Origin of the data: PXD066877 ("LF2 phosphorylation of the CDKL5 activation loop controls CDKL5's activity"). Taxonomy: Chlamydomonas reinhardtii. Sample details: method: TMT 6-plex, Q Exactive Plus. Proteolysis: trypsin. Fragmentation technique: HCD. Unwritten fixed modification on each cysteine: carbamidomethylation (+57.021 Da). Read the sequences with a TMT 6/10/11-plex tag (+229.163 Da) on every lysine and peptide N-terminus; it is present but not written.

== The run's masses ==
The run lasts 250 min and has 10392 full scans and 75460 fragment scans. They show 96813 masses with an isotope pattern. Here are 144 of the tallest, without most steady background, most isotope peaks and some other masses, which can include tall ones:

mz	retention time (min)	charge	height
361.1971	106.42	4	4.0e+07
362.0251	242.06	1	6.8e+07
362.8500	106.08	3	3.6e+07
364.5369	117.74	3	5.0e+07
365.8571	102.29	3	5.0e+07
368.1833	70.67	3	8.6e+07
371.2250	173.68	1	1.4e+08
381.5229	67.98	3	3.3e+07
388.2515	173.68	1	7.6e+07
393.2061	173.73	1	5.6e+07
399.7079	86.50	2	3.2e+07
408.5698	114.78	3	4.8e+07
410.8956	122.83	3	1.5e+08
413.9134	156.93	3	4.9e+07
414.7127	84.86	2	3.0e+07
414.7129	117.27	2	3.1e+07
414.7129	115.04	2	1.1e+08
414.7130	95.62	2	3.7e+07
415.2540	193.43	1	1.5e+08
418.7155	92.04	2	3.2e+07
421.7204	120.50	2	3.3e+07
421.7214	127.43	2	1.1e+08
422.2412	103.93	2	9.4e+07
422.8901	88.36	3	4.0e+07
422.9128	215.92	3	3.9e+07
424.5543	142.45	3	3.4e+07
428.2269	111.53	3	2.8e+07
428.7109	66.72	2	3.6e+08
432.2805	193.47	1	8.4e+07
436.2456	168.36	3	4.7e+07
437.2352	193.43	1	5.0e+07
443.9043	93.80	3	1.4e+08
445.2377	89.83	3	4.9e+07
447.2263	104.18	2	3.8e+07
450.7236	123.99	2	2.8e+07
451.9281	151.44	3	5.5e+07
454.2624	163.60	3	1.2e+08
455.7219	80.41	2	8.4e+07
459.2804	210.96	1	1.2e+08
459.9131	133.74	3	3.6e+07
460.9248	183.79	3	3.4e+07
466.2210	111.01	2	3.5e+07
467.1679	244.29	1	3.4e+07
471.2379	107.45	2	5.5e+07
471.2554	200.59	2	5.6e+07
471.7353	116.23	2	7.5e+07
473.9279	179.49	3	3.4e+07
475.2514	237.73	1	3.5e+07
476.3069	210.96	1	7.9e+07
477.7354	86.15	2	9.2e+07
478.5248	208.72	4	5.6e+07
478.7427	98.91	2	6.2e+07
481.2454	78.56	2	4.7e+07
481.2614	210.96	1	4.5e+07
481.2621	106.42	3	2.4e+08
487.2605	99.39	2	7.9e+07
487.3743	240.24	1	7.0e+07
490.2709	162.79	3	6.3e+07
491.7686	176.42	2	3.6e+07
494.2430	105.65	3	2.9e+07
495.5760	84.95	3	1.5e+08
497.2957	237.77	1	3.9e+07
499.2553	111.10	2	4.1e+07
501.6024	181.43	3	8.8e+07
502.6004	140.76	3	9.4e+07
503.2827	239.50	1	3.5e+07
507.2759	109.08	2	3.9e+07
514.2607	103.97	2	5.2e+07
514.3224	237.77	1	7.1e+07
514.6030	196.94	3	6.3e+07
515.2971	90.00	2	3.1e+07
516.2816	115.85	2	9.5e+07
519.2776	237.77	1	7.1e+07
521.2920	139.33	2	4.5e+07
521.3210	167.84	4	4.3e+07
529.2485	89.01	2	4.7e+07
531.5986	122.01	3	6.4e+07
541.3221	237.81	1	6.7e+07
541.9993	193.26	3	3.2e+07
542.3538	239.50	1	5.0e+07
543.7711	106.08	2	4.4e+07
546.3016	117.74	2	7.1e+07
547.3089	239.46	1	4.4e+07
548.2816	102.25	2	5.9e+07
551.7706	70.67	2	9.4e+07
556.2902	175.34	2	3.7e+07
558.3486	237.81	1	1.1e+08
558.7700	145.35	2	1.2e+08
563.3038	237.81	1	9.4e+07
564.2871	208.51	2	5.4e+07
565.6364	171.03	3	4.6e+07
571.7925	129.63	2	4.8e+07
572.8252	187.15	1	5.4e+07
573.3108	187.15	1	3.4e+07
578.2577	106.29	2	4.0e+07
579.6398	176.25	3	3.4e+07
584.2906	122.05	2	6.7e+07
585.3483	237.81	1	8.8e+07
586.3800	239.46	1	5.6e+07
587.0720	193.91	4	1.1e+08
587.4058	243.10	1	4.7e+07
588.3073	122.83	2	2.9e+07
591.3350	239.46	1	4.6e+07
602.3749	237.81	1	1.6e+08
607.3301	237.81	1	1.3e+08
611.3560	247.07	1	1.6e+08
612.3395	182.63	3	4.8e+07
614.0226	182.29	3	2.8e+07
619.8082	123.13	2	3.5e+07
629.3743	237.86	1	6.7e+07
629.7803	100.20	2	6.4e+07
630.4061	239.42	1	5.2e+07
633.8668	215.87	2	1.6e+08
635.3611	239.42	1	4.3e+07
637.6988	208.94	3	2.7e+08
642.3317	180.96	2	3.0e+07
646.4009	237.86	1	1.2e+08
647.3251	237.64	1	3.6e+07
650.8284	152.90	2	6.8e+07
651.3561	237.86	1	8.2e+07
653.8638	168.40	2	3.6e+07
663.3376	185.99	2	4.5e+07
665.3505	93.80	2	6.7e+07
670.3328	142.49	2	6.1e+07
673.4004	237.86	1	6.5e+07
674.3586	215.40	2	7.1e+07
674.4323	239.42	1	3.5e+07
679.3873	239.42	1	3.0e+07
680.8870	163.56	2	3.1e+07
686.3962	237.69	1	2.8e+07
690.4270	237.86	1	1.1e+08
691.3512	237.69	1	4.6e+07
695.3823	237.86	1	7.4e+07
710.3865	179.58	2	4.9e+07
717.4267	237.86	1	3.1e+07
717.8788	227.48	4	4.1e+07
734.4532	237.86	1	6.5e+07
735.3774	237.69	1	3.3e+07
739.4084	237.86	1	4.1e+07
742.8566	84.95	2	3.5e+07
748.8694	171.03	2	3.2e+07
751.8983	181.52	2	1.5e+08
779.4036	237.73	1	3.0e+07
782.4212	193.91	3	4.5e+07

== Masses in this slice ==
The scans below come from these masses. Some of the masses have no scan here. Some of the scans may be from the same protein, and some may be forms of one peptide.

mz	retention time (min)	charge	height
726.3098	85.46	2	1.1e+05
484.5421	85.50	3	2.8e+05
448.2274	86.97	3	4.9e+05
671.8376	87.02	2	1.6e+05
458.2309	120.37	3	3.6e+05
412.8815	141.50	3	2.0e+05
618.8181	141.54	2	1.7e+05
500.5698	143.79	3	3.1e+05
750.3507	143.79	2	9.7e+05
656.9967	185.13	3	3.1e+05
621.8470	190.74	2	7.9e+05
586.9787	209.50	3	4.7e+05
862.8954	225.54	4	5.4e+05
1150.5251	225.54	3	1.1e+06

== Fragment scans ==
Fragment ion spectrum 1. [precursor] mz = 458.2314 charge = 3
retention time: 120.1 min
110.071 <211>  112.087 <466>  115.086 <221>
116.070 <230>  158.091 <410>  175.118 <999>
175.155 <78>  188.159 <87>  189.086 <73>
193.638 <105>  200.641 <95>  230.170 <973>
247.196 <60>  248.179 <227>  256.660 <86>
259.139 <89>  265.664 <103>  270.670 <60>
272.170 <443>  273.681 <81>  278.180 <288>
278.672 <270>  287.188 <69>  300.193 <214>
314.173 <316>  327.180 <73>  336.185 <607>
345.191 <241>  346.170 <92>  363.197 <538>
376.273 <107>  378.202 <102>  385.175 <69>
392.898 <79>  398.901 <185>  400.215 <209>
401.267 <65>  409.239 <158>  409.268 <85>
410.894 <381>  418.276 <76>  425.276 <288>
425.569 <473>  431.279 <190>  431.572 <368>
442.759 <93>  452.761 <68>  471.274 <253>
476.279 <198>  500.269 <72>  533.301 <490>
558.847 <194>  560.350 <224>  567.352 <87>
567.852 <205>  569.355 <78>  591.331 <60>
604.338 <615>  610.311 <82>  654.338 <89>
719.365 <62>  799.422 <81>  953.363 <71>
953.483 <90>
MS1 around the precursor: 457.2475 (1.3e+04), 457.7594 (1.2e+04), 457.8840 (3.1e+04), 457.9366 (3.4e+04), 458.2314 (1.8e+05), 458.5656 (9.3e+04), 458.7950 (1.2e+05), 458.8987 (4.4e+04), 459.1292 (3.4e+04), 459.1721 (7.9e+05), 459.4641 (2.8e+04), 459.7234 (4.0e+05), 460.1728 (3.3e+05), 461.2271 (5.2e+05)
First choice: RTS[+79.9663]DAGLSTR
Confidence: 70%
Not ruled out: RT[+79.9663]SDAGLSTR (25%)
From: Cyclic nucleotide-binding domain-containing protein (CHLRE_10g450100v5, A0A2K3DB39)
Identified fragments for the leading candidate:
- 175.118: y1
- 230.170: intact tag
- 604.338: y6
- 336.185: b4-H3PO4++
- 363.197: y3
- 533.301: y5
- 425.569: precursor-H3PO4+++
- 112.087: R-NH3 immonium
- 158.091: y1-NH3
- 278.672: b3-H3PO4++
- 400.215: b6-H3PO4++
- 476.279: y4
- 193.638: b1++
- 346.170: y3-NH3
- 259.139: y2-NH3
- 799.422: b6-H3PO4
- 189.086: internal ST
- 500.269: b8-H3PO4++
- 385.175: b4++
- 719.365: y7

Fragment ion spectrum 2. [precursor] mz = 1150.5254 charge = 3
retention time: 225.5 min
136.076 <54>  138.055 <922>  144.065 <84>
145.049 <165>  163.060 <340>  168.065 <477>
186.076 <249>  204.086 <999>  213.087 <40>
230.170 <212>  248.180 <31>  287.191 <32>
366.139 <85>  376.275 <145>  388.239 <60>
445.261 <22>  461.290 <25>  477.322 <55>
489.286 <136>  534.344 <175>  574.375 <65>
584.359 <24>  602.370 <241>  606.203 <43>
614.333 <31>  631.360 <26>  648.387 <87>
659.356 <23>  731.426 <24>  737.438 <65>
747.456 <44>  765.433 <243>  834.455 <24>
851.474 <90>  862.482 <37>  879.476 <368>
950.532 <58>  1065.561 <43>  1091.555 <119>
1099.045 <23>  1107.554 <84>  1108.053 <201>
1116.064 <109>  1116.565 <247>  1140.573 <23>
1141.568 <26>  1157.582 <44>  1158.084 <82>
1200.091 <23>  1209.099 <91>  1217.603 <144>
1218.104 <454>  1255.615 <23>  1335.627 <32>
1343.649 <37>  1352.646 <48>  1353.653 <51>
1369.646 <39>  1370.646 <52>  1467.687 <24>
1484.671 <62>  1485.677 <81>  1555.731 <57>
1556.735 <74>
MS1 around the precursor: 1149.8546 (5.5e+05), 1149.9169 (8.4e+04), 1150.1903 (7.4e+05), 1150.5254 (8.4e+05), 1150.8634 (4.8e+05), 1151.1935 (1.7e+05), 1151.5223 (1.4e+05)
First choice: GTTLYNPDYDDVN[+1216.4229]GTK via the M+2 peak
Confidence: 90%
Not ruled out: nothing close
From: Polycystin cation channel PKD1/PKD2 domain-containing protein (CHLRE_17g715300v5, A0A2K3CPX6)
Identified fragments:
- 204.086: HexNAc oxonium
- 138.055: HexNAc fragment oxonium
- 168.065: HexNAc-2H2O oxonium
- 1218.104: Y1++ isotope
- 879.476: b6
- 186.076: HexNAc-H2O oxonium
- 1116.565: Y0++ isotope
- 765.433: b5
- 602.370: b4
- 230.170: intact tag
- 534.344: y3
- 376.275: y1
- 1217.603: Y1++
- 489.286: b3
- 1091.555: b8
- 1116.064: Y0++
- 648.387: y4
- 366.139: HexHexNAc oxonium
- 144.065: HexNAc fragment oxonium
- 1485.677: b11 isotope
- 574.375: a4
- 737.438: a5
- 1484.671: b11
- 388.239: b2
- 477.322: y2
- 136.076: Y immonium
- 1370.646: b10 isotope
- 1353.653: y10 isotope
- 1352.646: y10
- 747.456: y5
- 606.203: internal PDYDD
- 213.087: internal PD
- 1369.646: b10
- 862.482: y6
- 287.191: b1
- 1335.627: y10-NH3
- 1141.568: y8 isotope
- 631.360: y4-NH3
- 461.290: a3
- 584.359: b4-H2O
- 1140.573: y8

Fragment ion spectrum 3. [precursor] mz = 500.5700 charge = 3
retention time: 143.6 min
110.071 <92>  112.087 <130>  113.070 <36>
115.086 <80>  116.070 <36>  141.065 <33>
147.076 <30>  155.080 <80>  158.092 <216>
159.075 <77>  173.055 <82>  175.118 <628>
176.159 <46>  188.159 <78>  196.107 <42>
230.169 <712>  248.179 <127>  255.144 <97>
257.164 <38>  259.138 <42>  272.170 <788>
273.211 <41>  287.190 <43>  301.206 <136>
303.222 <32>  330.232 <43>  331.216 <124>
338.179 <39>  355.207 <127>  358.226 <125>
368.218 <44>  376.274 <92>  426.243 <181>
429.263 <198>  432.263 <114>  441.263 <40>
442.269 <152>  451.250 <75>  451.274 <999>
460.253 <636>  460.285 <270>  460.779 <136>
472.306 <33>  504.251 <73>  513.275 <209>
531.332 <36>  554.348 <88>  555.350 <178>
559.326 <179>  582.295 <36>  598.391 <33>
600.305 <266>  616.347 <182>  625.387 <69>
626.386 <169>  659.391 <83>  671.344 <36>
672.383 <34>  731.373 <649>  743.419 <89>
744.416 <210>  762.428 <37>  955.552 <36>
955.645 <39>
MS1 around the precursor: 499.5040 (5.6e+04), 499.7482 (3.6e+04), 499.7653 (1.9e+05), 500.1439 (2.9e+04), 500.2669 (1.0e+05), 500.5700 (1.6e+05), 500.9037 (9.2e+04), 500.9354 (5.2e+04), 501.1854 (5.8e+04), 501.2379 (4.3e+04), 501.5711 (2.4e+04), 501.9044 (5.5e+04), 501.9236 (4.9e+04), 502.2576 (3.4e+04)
First choice: TEVGDASSAT[+79.9663]PR
Confidence: 99%
Not ruled out: nothing close
From: EF-hand domain-containing protein (CHLRE_01g044250v5, A0A2K3E7M1)
Identified fragments:
- 272.170: y2
- 230.169: intact tag
- 731.373: b5
- 460.253: b2
- 175.118: y1
- 600.305: y6-H3PO4
- 158.092: y1-NH3
- 513.275: y5-H3PO4
- 616.347: b4
- 426.243: y4-H3PO4
- 559.326: b3
- 112.087: R-NH3 immonium
- 355.207: y3-H3PO4
- 331.216: b1
- 432.263: a2
- 255.144: y2-NH3
- 173.055: internal GD
- 159.075: internal AS
- 531.332: a3
- 671.344: y7-H3PO4
- 141.065: internal AS-H2O
- 303.222: a1

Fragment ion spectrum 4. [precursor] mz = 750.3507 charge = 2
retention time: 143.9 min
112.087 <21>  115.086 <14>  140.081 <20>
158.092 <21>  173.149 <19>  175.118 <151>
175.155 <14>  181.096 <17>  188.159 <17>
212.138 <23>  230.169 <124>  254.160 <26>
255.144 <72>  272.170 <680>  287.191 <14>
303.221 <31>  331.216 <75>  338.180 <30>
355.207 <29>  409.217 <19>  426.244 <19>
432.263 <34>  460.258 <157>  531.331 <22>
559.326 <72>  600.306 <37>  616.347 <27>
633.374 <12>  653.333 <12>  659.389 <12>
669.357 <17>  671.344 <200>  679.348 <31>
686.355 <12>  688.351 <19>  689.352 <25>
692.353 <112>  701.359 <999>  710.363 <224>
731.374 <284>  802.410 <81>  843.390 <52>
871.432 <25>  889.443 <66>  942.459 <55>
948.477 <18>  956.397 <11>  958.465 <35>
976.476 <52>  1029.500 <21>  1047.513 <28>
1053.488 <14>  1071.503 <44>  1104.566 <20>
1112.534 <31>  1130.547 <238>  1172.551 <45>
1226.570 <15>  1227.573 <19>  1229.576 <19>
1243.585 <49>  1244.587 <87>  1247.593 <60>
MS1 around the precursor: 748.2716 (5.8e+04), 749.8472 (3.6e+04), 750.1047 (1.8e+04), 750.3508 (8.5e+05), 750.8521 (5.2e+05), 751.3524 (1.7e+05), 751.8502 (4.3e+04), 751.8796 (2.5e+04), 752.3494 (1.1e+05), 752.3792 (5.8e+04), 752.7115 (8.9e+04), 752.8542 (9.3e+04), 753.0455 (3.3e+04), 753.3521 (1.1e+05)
The same neutral mass as scan 3, in a different charge state and at about the same time. The peaks in common include scan 3's b1, b2, b3, b4, b5, y1 and y2.
First choice: TEVGDASSAT[+79.9663]PR
Confidence: 99%
Not ruled out: nothing close
From: EF-hand domain-containing protein (CHLRE_01g044250v5, A0A2K3E7M1)
Identified fragments:
- 701.359: precursor-H3PO4++
- 272.170: y2
- 731.374: b5
- 1130.547: b10-H3PO4
- 671.344: y7-H3PO4
- 460.258: b2
- 175.118: y1
- 230.169: intact tag
- 802.410: b6
- 331.216: b1
- 559.326: b3
- 255.144: y2-NH3
- 889.443: b7
- 942.459: y10-H3PO4
- 843.390: y9-H3PO4
- 976.476: b8
- 1071.503: y11-H3PO4
- 600.306: y6-H3PO4
- 958.465: b8-H2O
- 432.263: a2
- 303.221: a1
- 355.207: y3-H3PO4
- 1047.513: b9
- 616.347: b4
- 254.160: y2-H2O
- 871.432: b7-H2O
- 531.331: a3
- 158.092: y1-NH3
- 112.087: R-NH3 immonium
- 1029.500: b9-H2O
- 426.244: y4-H3PO4
- 948.477: a8

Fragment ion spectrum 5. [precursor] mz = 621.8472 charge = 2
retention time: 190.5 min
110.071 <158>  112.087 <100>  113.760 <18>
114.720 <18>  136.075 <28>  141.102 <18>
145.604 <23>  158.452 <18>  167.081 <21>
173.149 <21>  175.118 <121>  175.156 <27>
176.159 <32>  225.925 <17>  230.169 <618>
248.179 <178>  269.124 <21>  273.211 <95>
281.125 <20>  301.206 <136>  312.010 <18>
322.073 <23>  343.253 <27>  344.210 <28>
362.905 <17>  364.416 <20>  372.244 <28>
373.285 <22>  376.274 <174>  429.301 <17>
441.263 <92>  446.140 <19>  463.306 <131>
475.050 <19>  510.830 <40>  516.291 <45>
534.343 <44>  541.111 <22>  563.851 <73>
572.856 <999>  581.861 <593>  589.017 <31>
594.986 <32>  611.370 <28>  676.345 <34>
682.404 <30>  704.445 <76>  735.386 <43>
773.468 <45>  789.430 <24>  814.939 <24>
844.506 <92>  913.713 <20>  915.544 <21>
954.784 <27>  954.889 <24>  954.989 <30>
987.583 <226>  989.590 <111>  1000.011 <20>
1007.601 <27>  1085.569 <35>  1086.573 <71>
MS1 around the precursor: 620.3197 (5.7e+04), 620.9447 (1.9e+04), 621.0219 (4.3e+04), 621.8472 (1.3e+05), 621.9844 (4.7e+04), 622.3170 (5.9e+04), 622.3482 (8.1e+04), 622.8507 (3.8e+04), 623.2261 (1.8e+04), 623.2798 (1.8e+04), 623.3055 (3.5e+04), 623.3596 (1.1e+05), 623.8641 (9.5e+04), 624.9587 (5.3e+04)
First choice: AAS[+79.9663]GLASK
Confidence: 99%
Not ruled out: nothing close
From: Cyclic nucleotide-binding domain-containing protein (CHLRE_10g450100v5, A0A2K3DB39)
Identified fragments:
- 572.856: precursor-H3PO4++
- 230.169: intact tag
- 376.274: y1
- 301.206: b1
- 463.306: y2
- 273.211: a1
- 844.506: y7-H3PO4
- 441.263: b3-H3PO4
- 704.445: y5
- 773.468: y6-H3PO4
- 534.343: y3
- 682.404: b6-H3PO4
- 372.244: b2
- 344.210: y5-NH3++
- 611.370: b5-H3PO4

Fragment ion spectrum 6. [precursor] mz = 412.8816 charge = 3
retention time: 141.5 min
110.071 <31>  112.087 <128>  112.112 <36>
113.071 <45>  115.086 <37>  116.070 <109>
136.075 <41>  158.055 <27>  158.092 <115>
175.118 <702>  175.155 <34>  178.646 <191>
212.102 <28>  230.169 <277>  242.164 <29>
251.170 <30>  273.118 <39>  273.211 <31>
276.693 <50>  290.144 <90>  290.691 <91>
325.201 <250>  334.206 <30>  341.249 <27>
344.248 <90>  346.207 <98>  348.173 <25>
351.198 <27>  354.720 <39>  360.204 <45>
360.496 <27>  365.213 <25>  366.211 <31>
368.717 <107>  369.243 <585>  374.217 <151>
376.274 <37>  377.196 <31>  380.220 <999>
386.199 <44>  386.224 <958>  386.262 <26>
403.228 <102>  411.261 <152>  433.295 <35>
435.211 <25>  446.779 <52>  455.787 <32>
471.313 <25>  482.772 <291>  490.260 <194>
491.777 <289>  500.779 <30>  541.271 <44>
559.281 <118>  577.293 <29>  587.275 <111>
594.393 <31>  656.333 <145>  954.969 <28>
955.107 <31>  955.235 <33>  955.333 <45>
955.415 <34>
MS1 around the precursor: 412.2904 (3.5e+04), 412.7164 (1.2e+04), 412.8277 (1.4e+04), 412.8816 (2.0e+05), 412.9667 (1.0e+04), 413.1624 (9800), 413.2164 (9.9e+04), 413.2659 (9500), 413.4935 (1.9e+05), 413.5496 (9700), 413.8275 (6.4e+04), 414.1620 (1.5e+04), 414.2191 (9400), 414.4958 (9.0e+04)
First choice: RPPS[+79.9663]SLDR
Confidence: 98%
Not ruled out: nothing close
From: EF-hand domain-containing protein (CHLRE_01g044250v5, A0A2K3E7M1)
Identified fragments:
- 380.220: precursor-H3PO4+++
- 175.118: y1
- 482.772: b7-H3PO4++
- 230.169: intact tag
- 325.201: b4-H3PO4++
- 490.260: y4
- 656.333: y6-H3PO4
- 112.087: R-NH3 immonium
- 559.281: y5-H3PO4
- 158.092: y1-NH3
- 368.717: b5-H3PO4++
- 403.228: y3
- 290.691: b3++
- 290.144: y2
- 386.199: y3-NH3
- 273.118: y2-NH3
- 377.196: y7-H3PO4++
- 242.164: b2++

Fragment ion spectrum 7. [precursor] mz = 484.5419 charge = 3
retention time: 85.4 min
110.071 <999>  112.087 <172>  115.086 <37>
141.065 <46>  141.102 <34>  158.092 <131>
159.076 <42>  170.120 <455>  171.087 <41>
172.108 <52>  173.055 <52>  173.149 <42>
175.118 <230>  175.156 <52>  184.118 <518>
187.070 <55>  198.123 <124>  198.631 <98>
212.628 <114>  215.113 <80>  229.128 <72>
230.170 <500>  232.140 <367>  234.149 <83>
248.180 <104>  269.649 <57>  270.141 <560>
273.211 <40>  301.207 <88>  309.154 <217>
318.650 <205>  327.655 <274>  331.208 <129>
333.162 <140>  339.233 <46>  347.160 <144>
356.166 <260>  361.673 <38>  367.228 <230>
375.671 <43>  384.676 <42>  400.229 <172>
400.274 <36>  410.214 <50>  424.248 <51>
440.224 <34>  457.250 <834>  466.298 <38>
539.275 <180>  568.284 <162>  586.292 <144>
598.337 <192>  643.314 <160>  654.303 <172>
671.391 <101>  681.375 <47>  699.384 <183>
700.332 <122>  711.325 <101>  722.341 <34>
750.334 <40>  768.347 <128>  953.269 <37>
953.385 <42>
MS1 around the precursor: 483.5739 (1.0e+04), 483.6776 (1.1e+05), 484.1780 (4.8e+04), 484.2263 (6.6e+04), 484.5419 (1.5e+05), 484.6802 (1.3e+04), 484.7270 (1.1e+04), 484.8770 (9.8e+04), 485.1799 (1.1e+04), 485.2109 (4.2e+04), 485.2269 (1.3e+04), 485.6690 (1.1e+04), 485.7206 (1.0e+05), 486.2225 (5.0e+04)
First choice: HGDDGGEGS[+79.9663]VGR
Confidence: 99%
Not ruled out: nothing close
From: Cyclic nucleotide-binding domain-containing protein (CHLRE_10g450100v5, A0A2K3DB39)
Identified fragments:
- 110.071: H immonium
- 457.250: y5-H3PO4
- 270.141: b3++
- 184.118: b1++
- 230.170: intact tag
- 232.140: y2
- 327.655: b4++
- 356.166: b5++
- 367.228: b1
- 175.118: y1
- 318.650: b4-H2O++
- 539.275: b3
- 112.087: R-NH3 immonium
- 400.229: y4-H3PO4
- 654.303: b4
- 643.314: y7-H3PO4
- 586.292: y6-H3PO4
- 347.160: b5-H2O++
- 158.092: y1-NH3
- 331.208: y3
- 768.347: b6
- 700.332: y8-H3PO4
- 212.628: b2++
- 711.325: b5
- 215.113: y2-NH3
- 229.128: y5-H3PO4++
- 187.070: internal GE
- 173.055: internal GD
- 424.248: b2
- 339.233: a1
- 375.671: b6-H2O++
- 159.076: internal GE-CO
- 384.676: b6++
- 750.334: b6-H2O

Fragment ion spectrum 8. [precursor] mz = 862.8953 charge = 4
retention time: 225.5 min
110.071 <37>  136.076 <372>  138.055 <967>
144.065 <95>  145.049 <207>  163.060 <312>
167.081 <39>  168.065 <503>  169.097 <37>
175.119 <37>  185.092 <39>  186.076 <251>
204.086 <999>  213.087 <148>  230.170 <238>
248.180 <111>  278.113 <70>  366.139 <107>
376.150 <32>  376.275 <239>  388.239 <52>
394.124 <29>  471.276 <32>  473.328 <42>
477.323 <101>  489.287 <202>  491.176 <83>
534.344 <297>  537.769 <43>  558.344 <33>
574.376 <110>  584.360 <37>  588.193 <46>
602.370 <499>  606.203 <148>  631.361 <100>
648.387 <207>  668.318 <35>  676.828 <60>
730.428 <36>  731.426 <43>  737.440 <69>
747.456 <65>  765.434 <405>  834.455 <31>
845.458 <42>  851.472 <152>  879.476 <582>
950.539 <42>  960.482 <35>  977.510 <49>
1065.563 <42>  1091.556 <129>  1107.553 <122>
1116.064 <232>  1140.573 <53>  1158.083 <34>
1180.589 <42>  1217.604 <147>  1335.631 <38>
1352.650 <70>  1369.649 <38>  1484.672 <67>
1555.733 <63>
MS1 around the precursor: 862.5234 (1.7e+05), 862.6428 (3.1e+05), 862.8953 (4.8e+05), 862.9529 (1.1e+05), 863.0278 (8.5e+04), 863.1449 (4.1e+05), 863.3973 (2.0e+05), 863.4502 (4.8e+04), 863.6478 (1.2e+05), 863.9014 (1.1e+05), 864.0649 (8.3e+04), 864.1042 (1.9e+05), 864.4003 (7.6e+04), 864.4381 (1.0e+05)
First choice: GTTLYNPDYDDVN[+1216.4229]GTK via the M+1 peak
Confidence: 90%
Not ruled out: nothing close
From: Polycystin cation channel PKD1/PKD2 domain-containing protein (CHLRE_17g715300v5, A0A2K3CPX6)
Identified fragments:
- 204.086: HexNAc oxonium
- 138.055: HexNAc fragment oxonium
- 879.476: b6
- 168.065: HexNAc-2H2O oxonium
- 602.370: b4
- 765.434: b5
- 136.076: Y immonium
- 534.344: y3
- 186.076: HexNAc-H2O oxonium
- 376.275: y1
- 230.170: intact tag
- 1116.064: Y0++
- 648.387: y4
- 489.287: b3
- 213.087: internal PD
- 606.203: internal PDYDD
- 1217.604: Y1++
- 1091.556: b8
- 574.376: a4
- 366.139: HexHexNAc oxonium
- 477.323: y2
- 631.361: y4-NH3
- 144.065: HexNAc fragment oxonium
- 491.176: internal PDYD
- 1352.650: y10
- 278.113: internal YN
- 737.440: a5
- 1484.672: b11
- 747.456: y5
- 676.828: y10++
- 1140.573: y8
- 388.239: b2
- 977.510: y7
- 731.426: y5-NH3 isotope
- 845.458: y6-NH3
- 185.092: internal PD-CO
- 1335.631: y10-NH3
- 1369.649: b10
- 584.360: b4-H2O
- 730.428: y5-NH3
- 668.318: y10-NH3++
- 960.482: y7-NH3
- 471.276: b3-H2O
- 376.150: internal PDY
- 394.124: internal DYD

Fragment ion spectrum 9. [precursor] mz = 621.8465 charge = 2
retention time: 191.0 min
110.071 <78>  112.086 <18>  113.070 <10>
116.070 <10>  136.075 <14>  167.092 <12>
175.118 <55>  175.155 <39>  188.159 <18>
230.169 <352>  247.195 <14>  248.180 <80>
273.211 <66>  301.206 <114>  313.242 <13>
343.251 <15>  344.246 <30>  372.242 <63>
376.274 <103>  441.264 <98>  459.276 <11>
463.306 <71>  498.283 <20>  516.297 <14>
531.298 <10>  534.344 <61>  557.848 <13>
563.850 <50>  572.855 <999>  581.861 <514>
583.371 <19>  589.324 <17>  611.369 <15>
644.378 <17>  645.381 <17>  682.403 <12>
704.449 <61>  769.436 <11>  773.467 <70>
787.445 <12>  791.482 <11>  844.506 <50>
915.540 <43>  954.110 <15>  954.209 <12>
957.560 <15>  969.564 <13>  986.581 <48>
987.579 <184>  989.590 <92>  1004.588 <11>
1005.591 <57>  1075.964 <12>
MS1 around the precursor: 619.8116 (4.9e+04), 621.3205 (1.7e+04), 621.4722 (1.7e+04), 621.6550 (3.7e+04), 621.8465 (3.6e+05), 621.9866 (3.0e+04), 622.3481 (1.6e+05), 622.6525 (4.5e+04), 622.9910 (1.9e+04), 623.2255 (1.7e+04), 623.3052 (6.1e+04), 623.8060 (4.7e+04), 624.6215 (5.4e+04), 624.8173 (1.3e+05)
Same precursor as scan 5. Recurring here: that scan's b1, b2, y1, y2, y3 and y5.
First choice: AAS[+79.9663]GLASK
Confidence: 99%
Not ruled out: nothing close
From: Cyclic nucleotide-binding domain-containing protein (CHLRE_10g450100v5, A0A2K3DB39)
Identified fragments:
- 572.855: precursor-H3PO4++
- 230.169: intact tag
- 301.206: b1
- 376.274: y1
- 441.264: b3-H3PO4
- 463.306: y2
- 773.467: y6-H3PO4
- 273.211: a1
- 372.242: b2
- 704.449: y5
- 534.344: y3
- 844.506: y7-H3PO4
- 344.246: a2
- 498.283: b4-H3PO4
- 611.369: b5-H3PO4
- 682.403: b6-H3PO4
- 769.436: b7-H3PO4

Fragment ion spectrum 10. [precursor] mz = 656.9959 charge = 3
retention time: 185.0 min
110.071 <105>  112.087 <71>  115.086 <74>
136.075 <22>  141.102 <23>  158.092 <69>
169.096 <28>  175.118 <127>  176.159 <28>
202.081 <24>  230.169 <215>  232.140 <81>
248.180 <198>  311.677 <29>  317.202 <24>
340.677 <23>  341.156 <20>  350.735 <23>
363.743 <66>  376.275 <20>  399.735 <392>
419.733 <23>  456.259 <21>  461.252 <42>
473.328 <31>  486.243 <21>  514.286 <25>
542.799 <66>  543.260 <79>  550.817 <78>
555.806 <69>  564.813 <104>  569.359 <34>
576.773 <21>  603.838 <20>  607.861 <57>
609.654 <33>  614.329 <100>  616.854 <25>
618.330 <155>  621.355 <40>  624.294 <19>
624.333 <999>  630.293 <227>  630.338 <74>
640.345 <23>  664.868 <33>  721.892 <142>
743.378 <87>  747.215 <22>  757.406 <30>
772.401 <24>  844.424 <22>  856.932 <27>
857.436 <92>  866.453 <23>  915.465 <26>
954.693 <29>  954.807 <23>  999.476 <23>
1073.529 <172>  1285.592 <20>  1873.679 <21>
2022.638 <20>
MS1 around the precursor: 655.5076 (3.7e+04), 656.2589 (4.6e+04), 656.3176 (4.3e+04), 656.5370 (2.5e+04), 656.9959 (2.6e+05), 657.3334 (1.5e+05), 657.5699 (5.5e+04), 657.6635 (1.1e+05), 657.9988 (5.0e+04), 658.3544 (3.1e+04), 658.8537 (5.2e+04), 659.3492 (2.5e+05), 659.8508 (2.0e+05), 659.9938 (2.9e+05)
First choice: SLRPDGTATISGGAGS[+79.9663]GR
Confidence: 99%
Not ruled out: nothing close
From: Cyclic nucleotide-binding domain-containing protein (CHLRE_10g450100v5, A0A2K3DB39)
Identified fragments:
- 624.333: precursor-H3PO4+++
- 399.735: b5++
- 630.293: y8-H3PO4
- 230.169: intact tag
- 1073.529: y13-H3PO4
- 721.892: b13++
- 175.118: y1
- 564.813: b9++
- 743.378: y9-H3PO4
- 232.140: y2
- 543.260: y7-H3PO4
- 112.087: R-NH3 immonium
- 158.092: y1-NH3
- 555.806: b9-H2O++
- 621.355: b10++
- 569.359: b3-NH3
- 664.868: b11++
- 757.406: b14++
- 915.465: y11-H3PO4
- 514.286: b8++
- 202.081: internal SGG
- 317.202: b1
- 419.733: b6-NH3++
- 844.424: y10-H3PO4
- 486.243: y6-H3PO4

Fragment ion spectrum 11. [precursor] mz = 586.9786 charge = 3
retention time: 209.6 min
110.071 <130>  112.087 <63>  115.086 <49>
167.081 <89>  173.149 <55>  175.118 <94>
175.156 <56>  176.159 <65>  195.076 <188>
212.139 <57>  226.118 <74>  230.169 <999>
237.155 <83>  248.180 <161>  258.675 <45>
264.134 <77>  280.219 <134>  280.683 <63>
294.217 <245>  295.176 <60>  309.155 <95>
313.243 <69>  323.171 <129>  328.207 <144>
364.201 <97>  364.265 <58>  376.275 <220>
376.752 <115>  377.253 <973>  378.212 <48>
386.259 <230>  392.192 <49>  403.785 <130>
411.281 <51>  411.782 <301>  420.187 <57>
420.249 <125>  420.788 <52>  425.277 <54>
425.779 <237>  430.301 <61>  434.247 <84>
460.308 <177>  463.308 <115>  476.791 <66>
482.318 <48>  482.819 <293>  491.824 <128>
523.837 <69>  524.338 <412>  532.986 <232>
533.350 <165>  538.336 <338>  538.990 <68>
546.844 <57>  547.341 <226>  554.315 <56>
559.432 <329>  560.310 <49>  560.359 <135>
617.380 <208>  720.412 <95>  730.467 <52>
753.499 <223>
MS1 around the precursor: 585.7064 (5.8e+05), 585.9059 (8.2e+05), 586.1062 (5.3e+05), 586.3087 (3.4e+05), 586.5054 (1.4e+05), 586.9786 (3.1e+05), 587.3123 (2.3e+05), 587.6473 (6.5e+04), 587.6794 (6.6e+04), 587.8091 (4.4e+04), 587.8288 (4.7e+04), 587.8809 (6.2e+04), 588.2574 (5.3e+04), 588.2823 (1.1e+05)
First choice: SRLS[+79.9663]M[+15.9949]ELGPSK
Confidence: 85%
Not ruled out: S[+79.9663]RLSM[+15.9949]ELGPSK (5%)
From: Cyclic nucleotide-binding domain-containing protein (CHLRE_10g450100v5, A0A2K3DB39)
Identified fragments for the leading candidate:
- 230.169: intact tag
- 376.275: y1
- 617.380: y4
- 328.207: b4-H3PO4++
- 560.359: y3
- 463.308: y2
- 237.155: b2++
- 112.087: R-NH3 immonium
- 280.683: y3++
- 554.315: precursor-H3PO4+++
- 730.467: y5

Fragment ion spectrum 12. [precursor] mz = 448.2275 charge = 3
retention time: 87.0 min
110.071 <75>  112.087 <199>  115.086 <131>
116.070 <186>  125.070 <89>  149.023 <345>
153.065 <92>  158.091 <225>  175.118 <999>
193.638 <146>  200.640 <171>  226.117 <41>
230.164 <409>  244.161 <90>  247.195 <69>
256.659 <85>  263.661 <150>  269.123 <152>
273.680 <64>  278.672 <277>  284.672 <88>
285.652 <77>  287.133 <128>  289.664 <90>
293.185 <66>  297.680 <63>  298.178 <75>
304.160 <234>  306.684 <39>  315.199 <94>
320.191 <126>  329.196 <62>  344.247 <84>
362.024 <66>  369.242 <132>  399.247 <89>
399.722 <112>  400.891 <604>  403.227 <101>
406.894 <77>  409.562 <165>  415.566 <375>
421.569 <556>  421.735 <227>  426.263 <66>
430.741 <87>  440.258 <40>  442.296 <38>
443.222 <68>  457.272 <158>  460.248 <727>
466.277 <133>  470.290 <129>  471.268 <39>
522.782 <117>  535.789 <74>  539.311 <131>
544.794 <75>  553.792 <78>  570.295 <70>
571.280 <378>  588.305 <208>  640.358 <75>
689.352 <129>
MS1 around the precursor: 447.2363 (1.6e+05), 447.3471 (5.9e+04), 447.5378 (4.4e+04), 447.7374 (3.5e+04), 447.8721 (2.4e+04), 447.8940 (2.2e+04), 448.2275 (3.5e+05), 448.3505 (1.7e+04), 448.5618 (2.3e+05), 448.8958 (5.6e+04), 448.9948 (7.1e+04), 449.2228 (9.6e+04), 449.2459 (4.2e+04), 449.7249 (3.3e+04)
First choice: RTS[+79.9663]TQGVER
Confidence: 95%
Not ruled out: nothing close
From: Cyclic nucleotide-binding domain-containing protein (CHLRE_10g450100v5, A0A2K3DB39)
Identified fragments:
- 175.118: y1
- 460.248: y4
- 571.280: y5-NH3
- 415.566: precursor-H3PO4+++
- 278.672: b3-H3PO4++
- 304.160: y2
- 421.735: b6-H3PO4++
- 158.091: y1-NH3
- 588.305: y5
- 112.087: R-NH3 immonium
- 193.638: b1++
- 470.290: b2-NH3
- 689.352: y6
- 287.133: y2-NH3
- 403.227: y3
- 244.161: b2++
- 285.652: y5-H2O++
- 535.789: b8-H3PO4++
- 570.295: y5-H2O
- 443.222: y4-NH3
- 329.196: b4-H3PO4++
- 471.268: b7-H3PO4++

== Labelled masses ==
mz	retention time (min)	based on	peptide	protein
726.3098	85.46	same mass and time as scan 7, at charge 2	HGDDGGEGS[+79.9663]VGR	Cyclic nucleotide-binding domain-containing protein (A0A2K3DB39)
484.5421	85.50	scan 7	HGDDGGEGS[+79.9663]VGR	Cyclic nucleotide-binding domain-containing protein (A0A2K3DB39)
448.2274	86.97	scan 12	RTS[+79.9663]TQGVER	Cyclic nucleotide-binding domain-containing protein (A0A2K3DB39)
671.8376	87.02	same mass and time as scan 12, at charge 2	RTS[+79.9663]TQGVER	Cyclic nucleotide-binding domain-containing protein (A0A2K3DB39)
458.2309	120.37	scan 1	RTS[+79.9663]DAGLSTR (site uncertain)	Cyclic nucleotide-binding domain-containing protein (A0A2K3DB39)
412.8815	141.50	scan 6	RPPS[+79.9663]SLDR	EF-hand domain-containing protein (A0A2K3E7M1)
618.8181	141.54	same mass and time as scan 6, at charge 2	RPPS[+79.9663]SLDR	EF-hand domain-containing protein (A0A2K3E7M1)
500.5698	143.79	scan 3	TEVGDASSAT[+79.9663]PR	EF-hand domain-containing protein (A0A2K3E7M1)
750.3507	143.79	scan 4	TEVGDASSAT[+79.9663]PR	EF-hand domain-containing protein (A0A2K3E7M1)
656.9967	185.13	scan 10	SLRPDGTATISGGAGS[+79.9663]GR	Cyclic nucleotide-binding domain-containing protein (A0A2K3DB39)
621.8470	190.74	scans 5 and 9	AAS[+79.9663]GLASK	Cyclic nucleotide-binding domain-containing protein (A0A2K3DB39)
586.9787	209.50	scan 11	SRLS[+79.9663]M[+15.9949]ELGPSK (site uncertain)	Cyclic nucleotide-binding domain-containing protein (A0A2K3DB39)
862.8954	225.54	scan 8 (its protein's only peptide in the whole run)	GTTLYNPDYDDVN[+1216.4229]GTK via the M+1 peak	Polycystin cation channel PKD1/PKD2 domain-containing protein (A0A2K3CPX6) (rests on one peptide)
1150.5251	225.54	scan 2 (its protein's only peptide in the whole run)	GTTLYNPDYDDVN[+1216.4229]GTK via the M+2 peak	Polycystin cation channel PKD1/PKD2 domain-containing protein (A0A2K3CPX6) (rests on one peptide)

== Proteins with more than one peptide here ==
- Scans 1, 5, 7, 9, 10, 11 and 12: 6 peptides of Cyclic nucleotide-binding domain-containing protein (CHLRE_10g450100v5, A0A2K3DB39). These scans cover residues 883-892, 1073-1092, 1761-1778, 1895-1906 and 1985-1992 of its 3545 residues.
- Scans 3, 4 and 6: 2 peptides of EF-hand domain-containing protein (CHLRE_01g044250v5, A0A2K3E7M1). These scans cover residues 263-274 and 898-905 of its 1869 residues.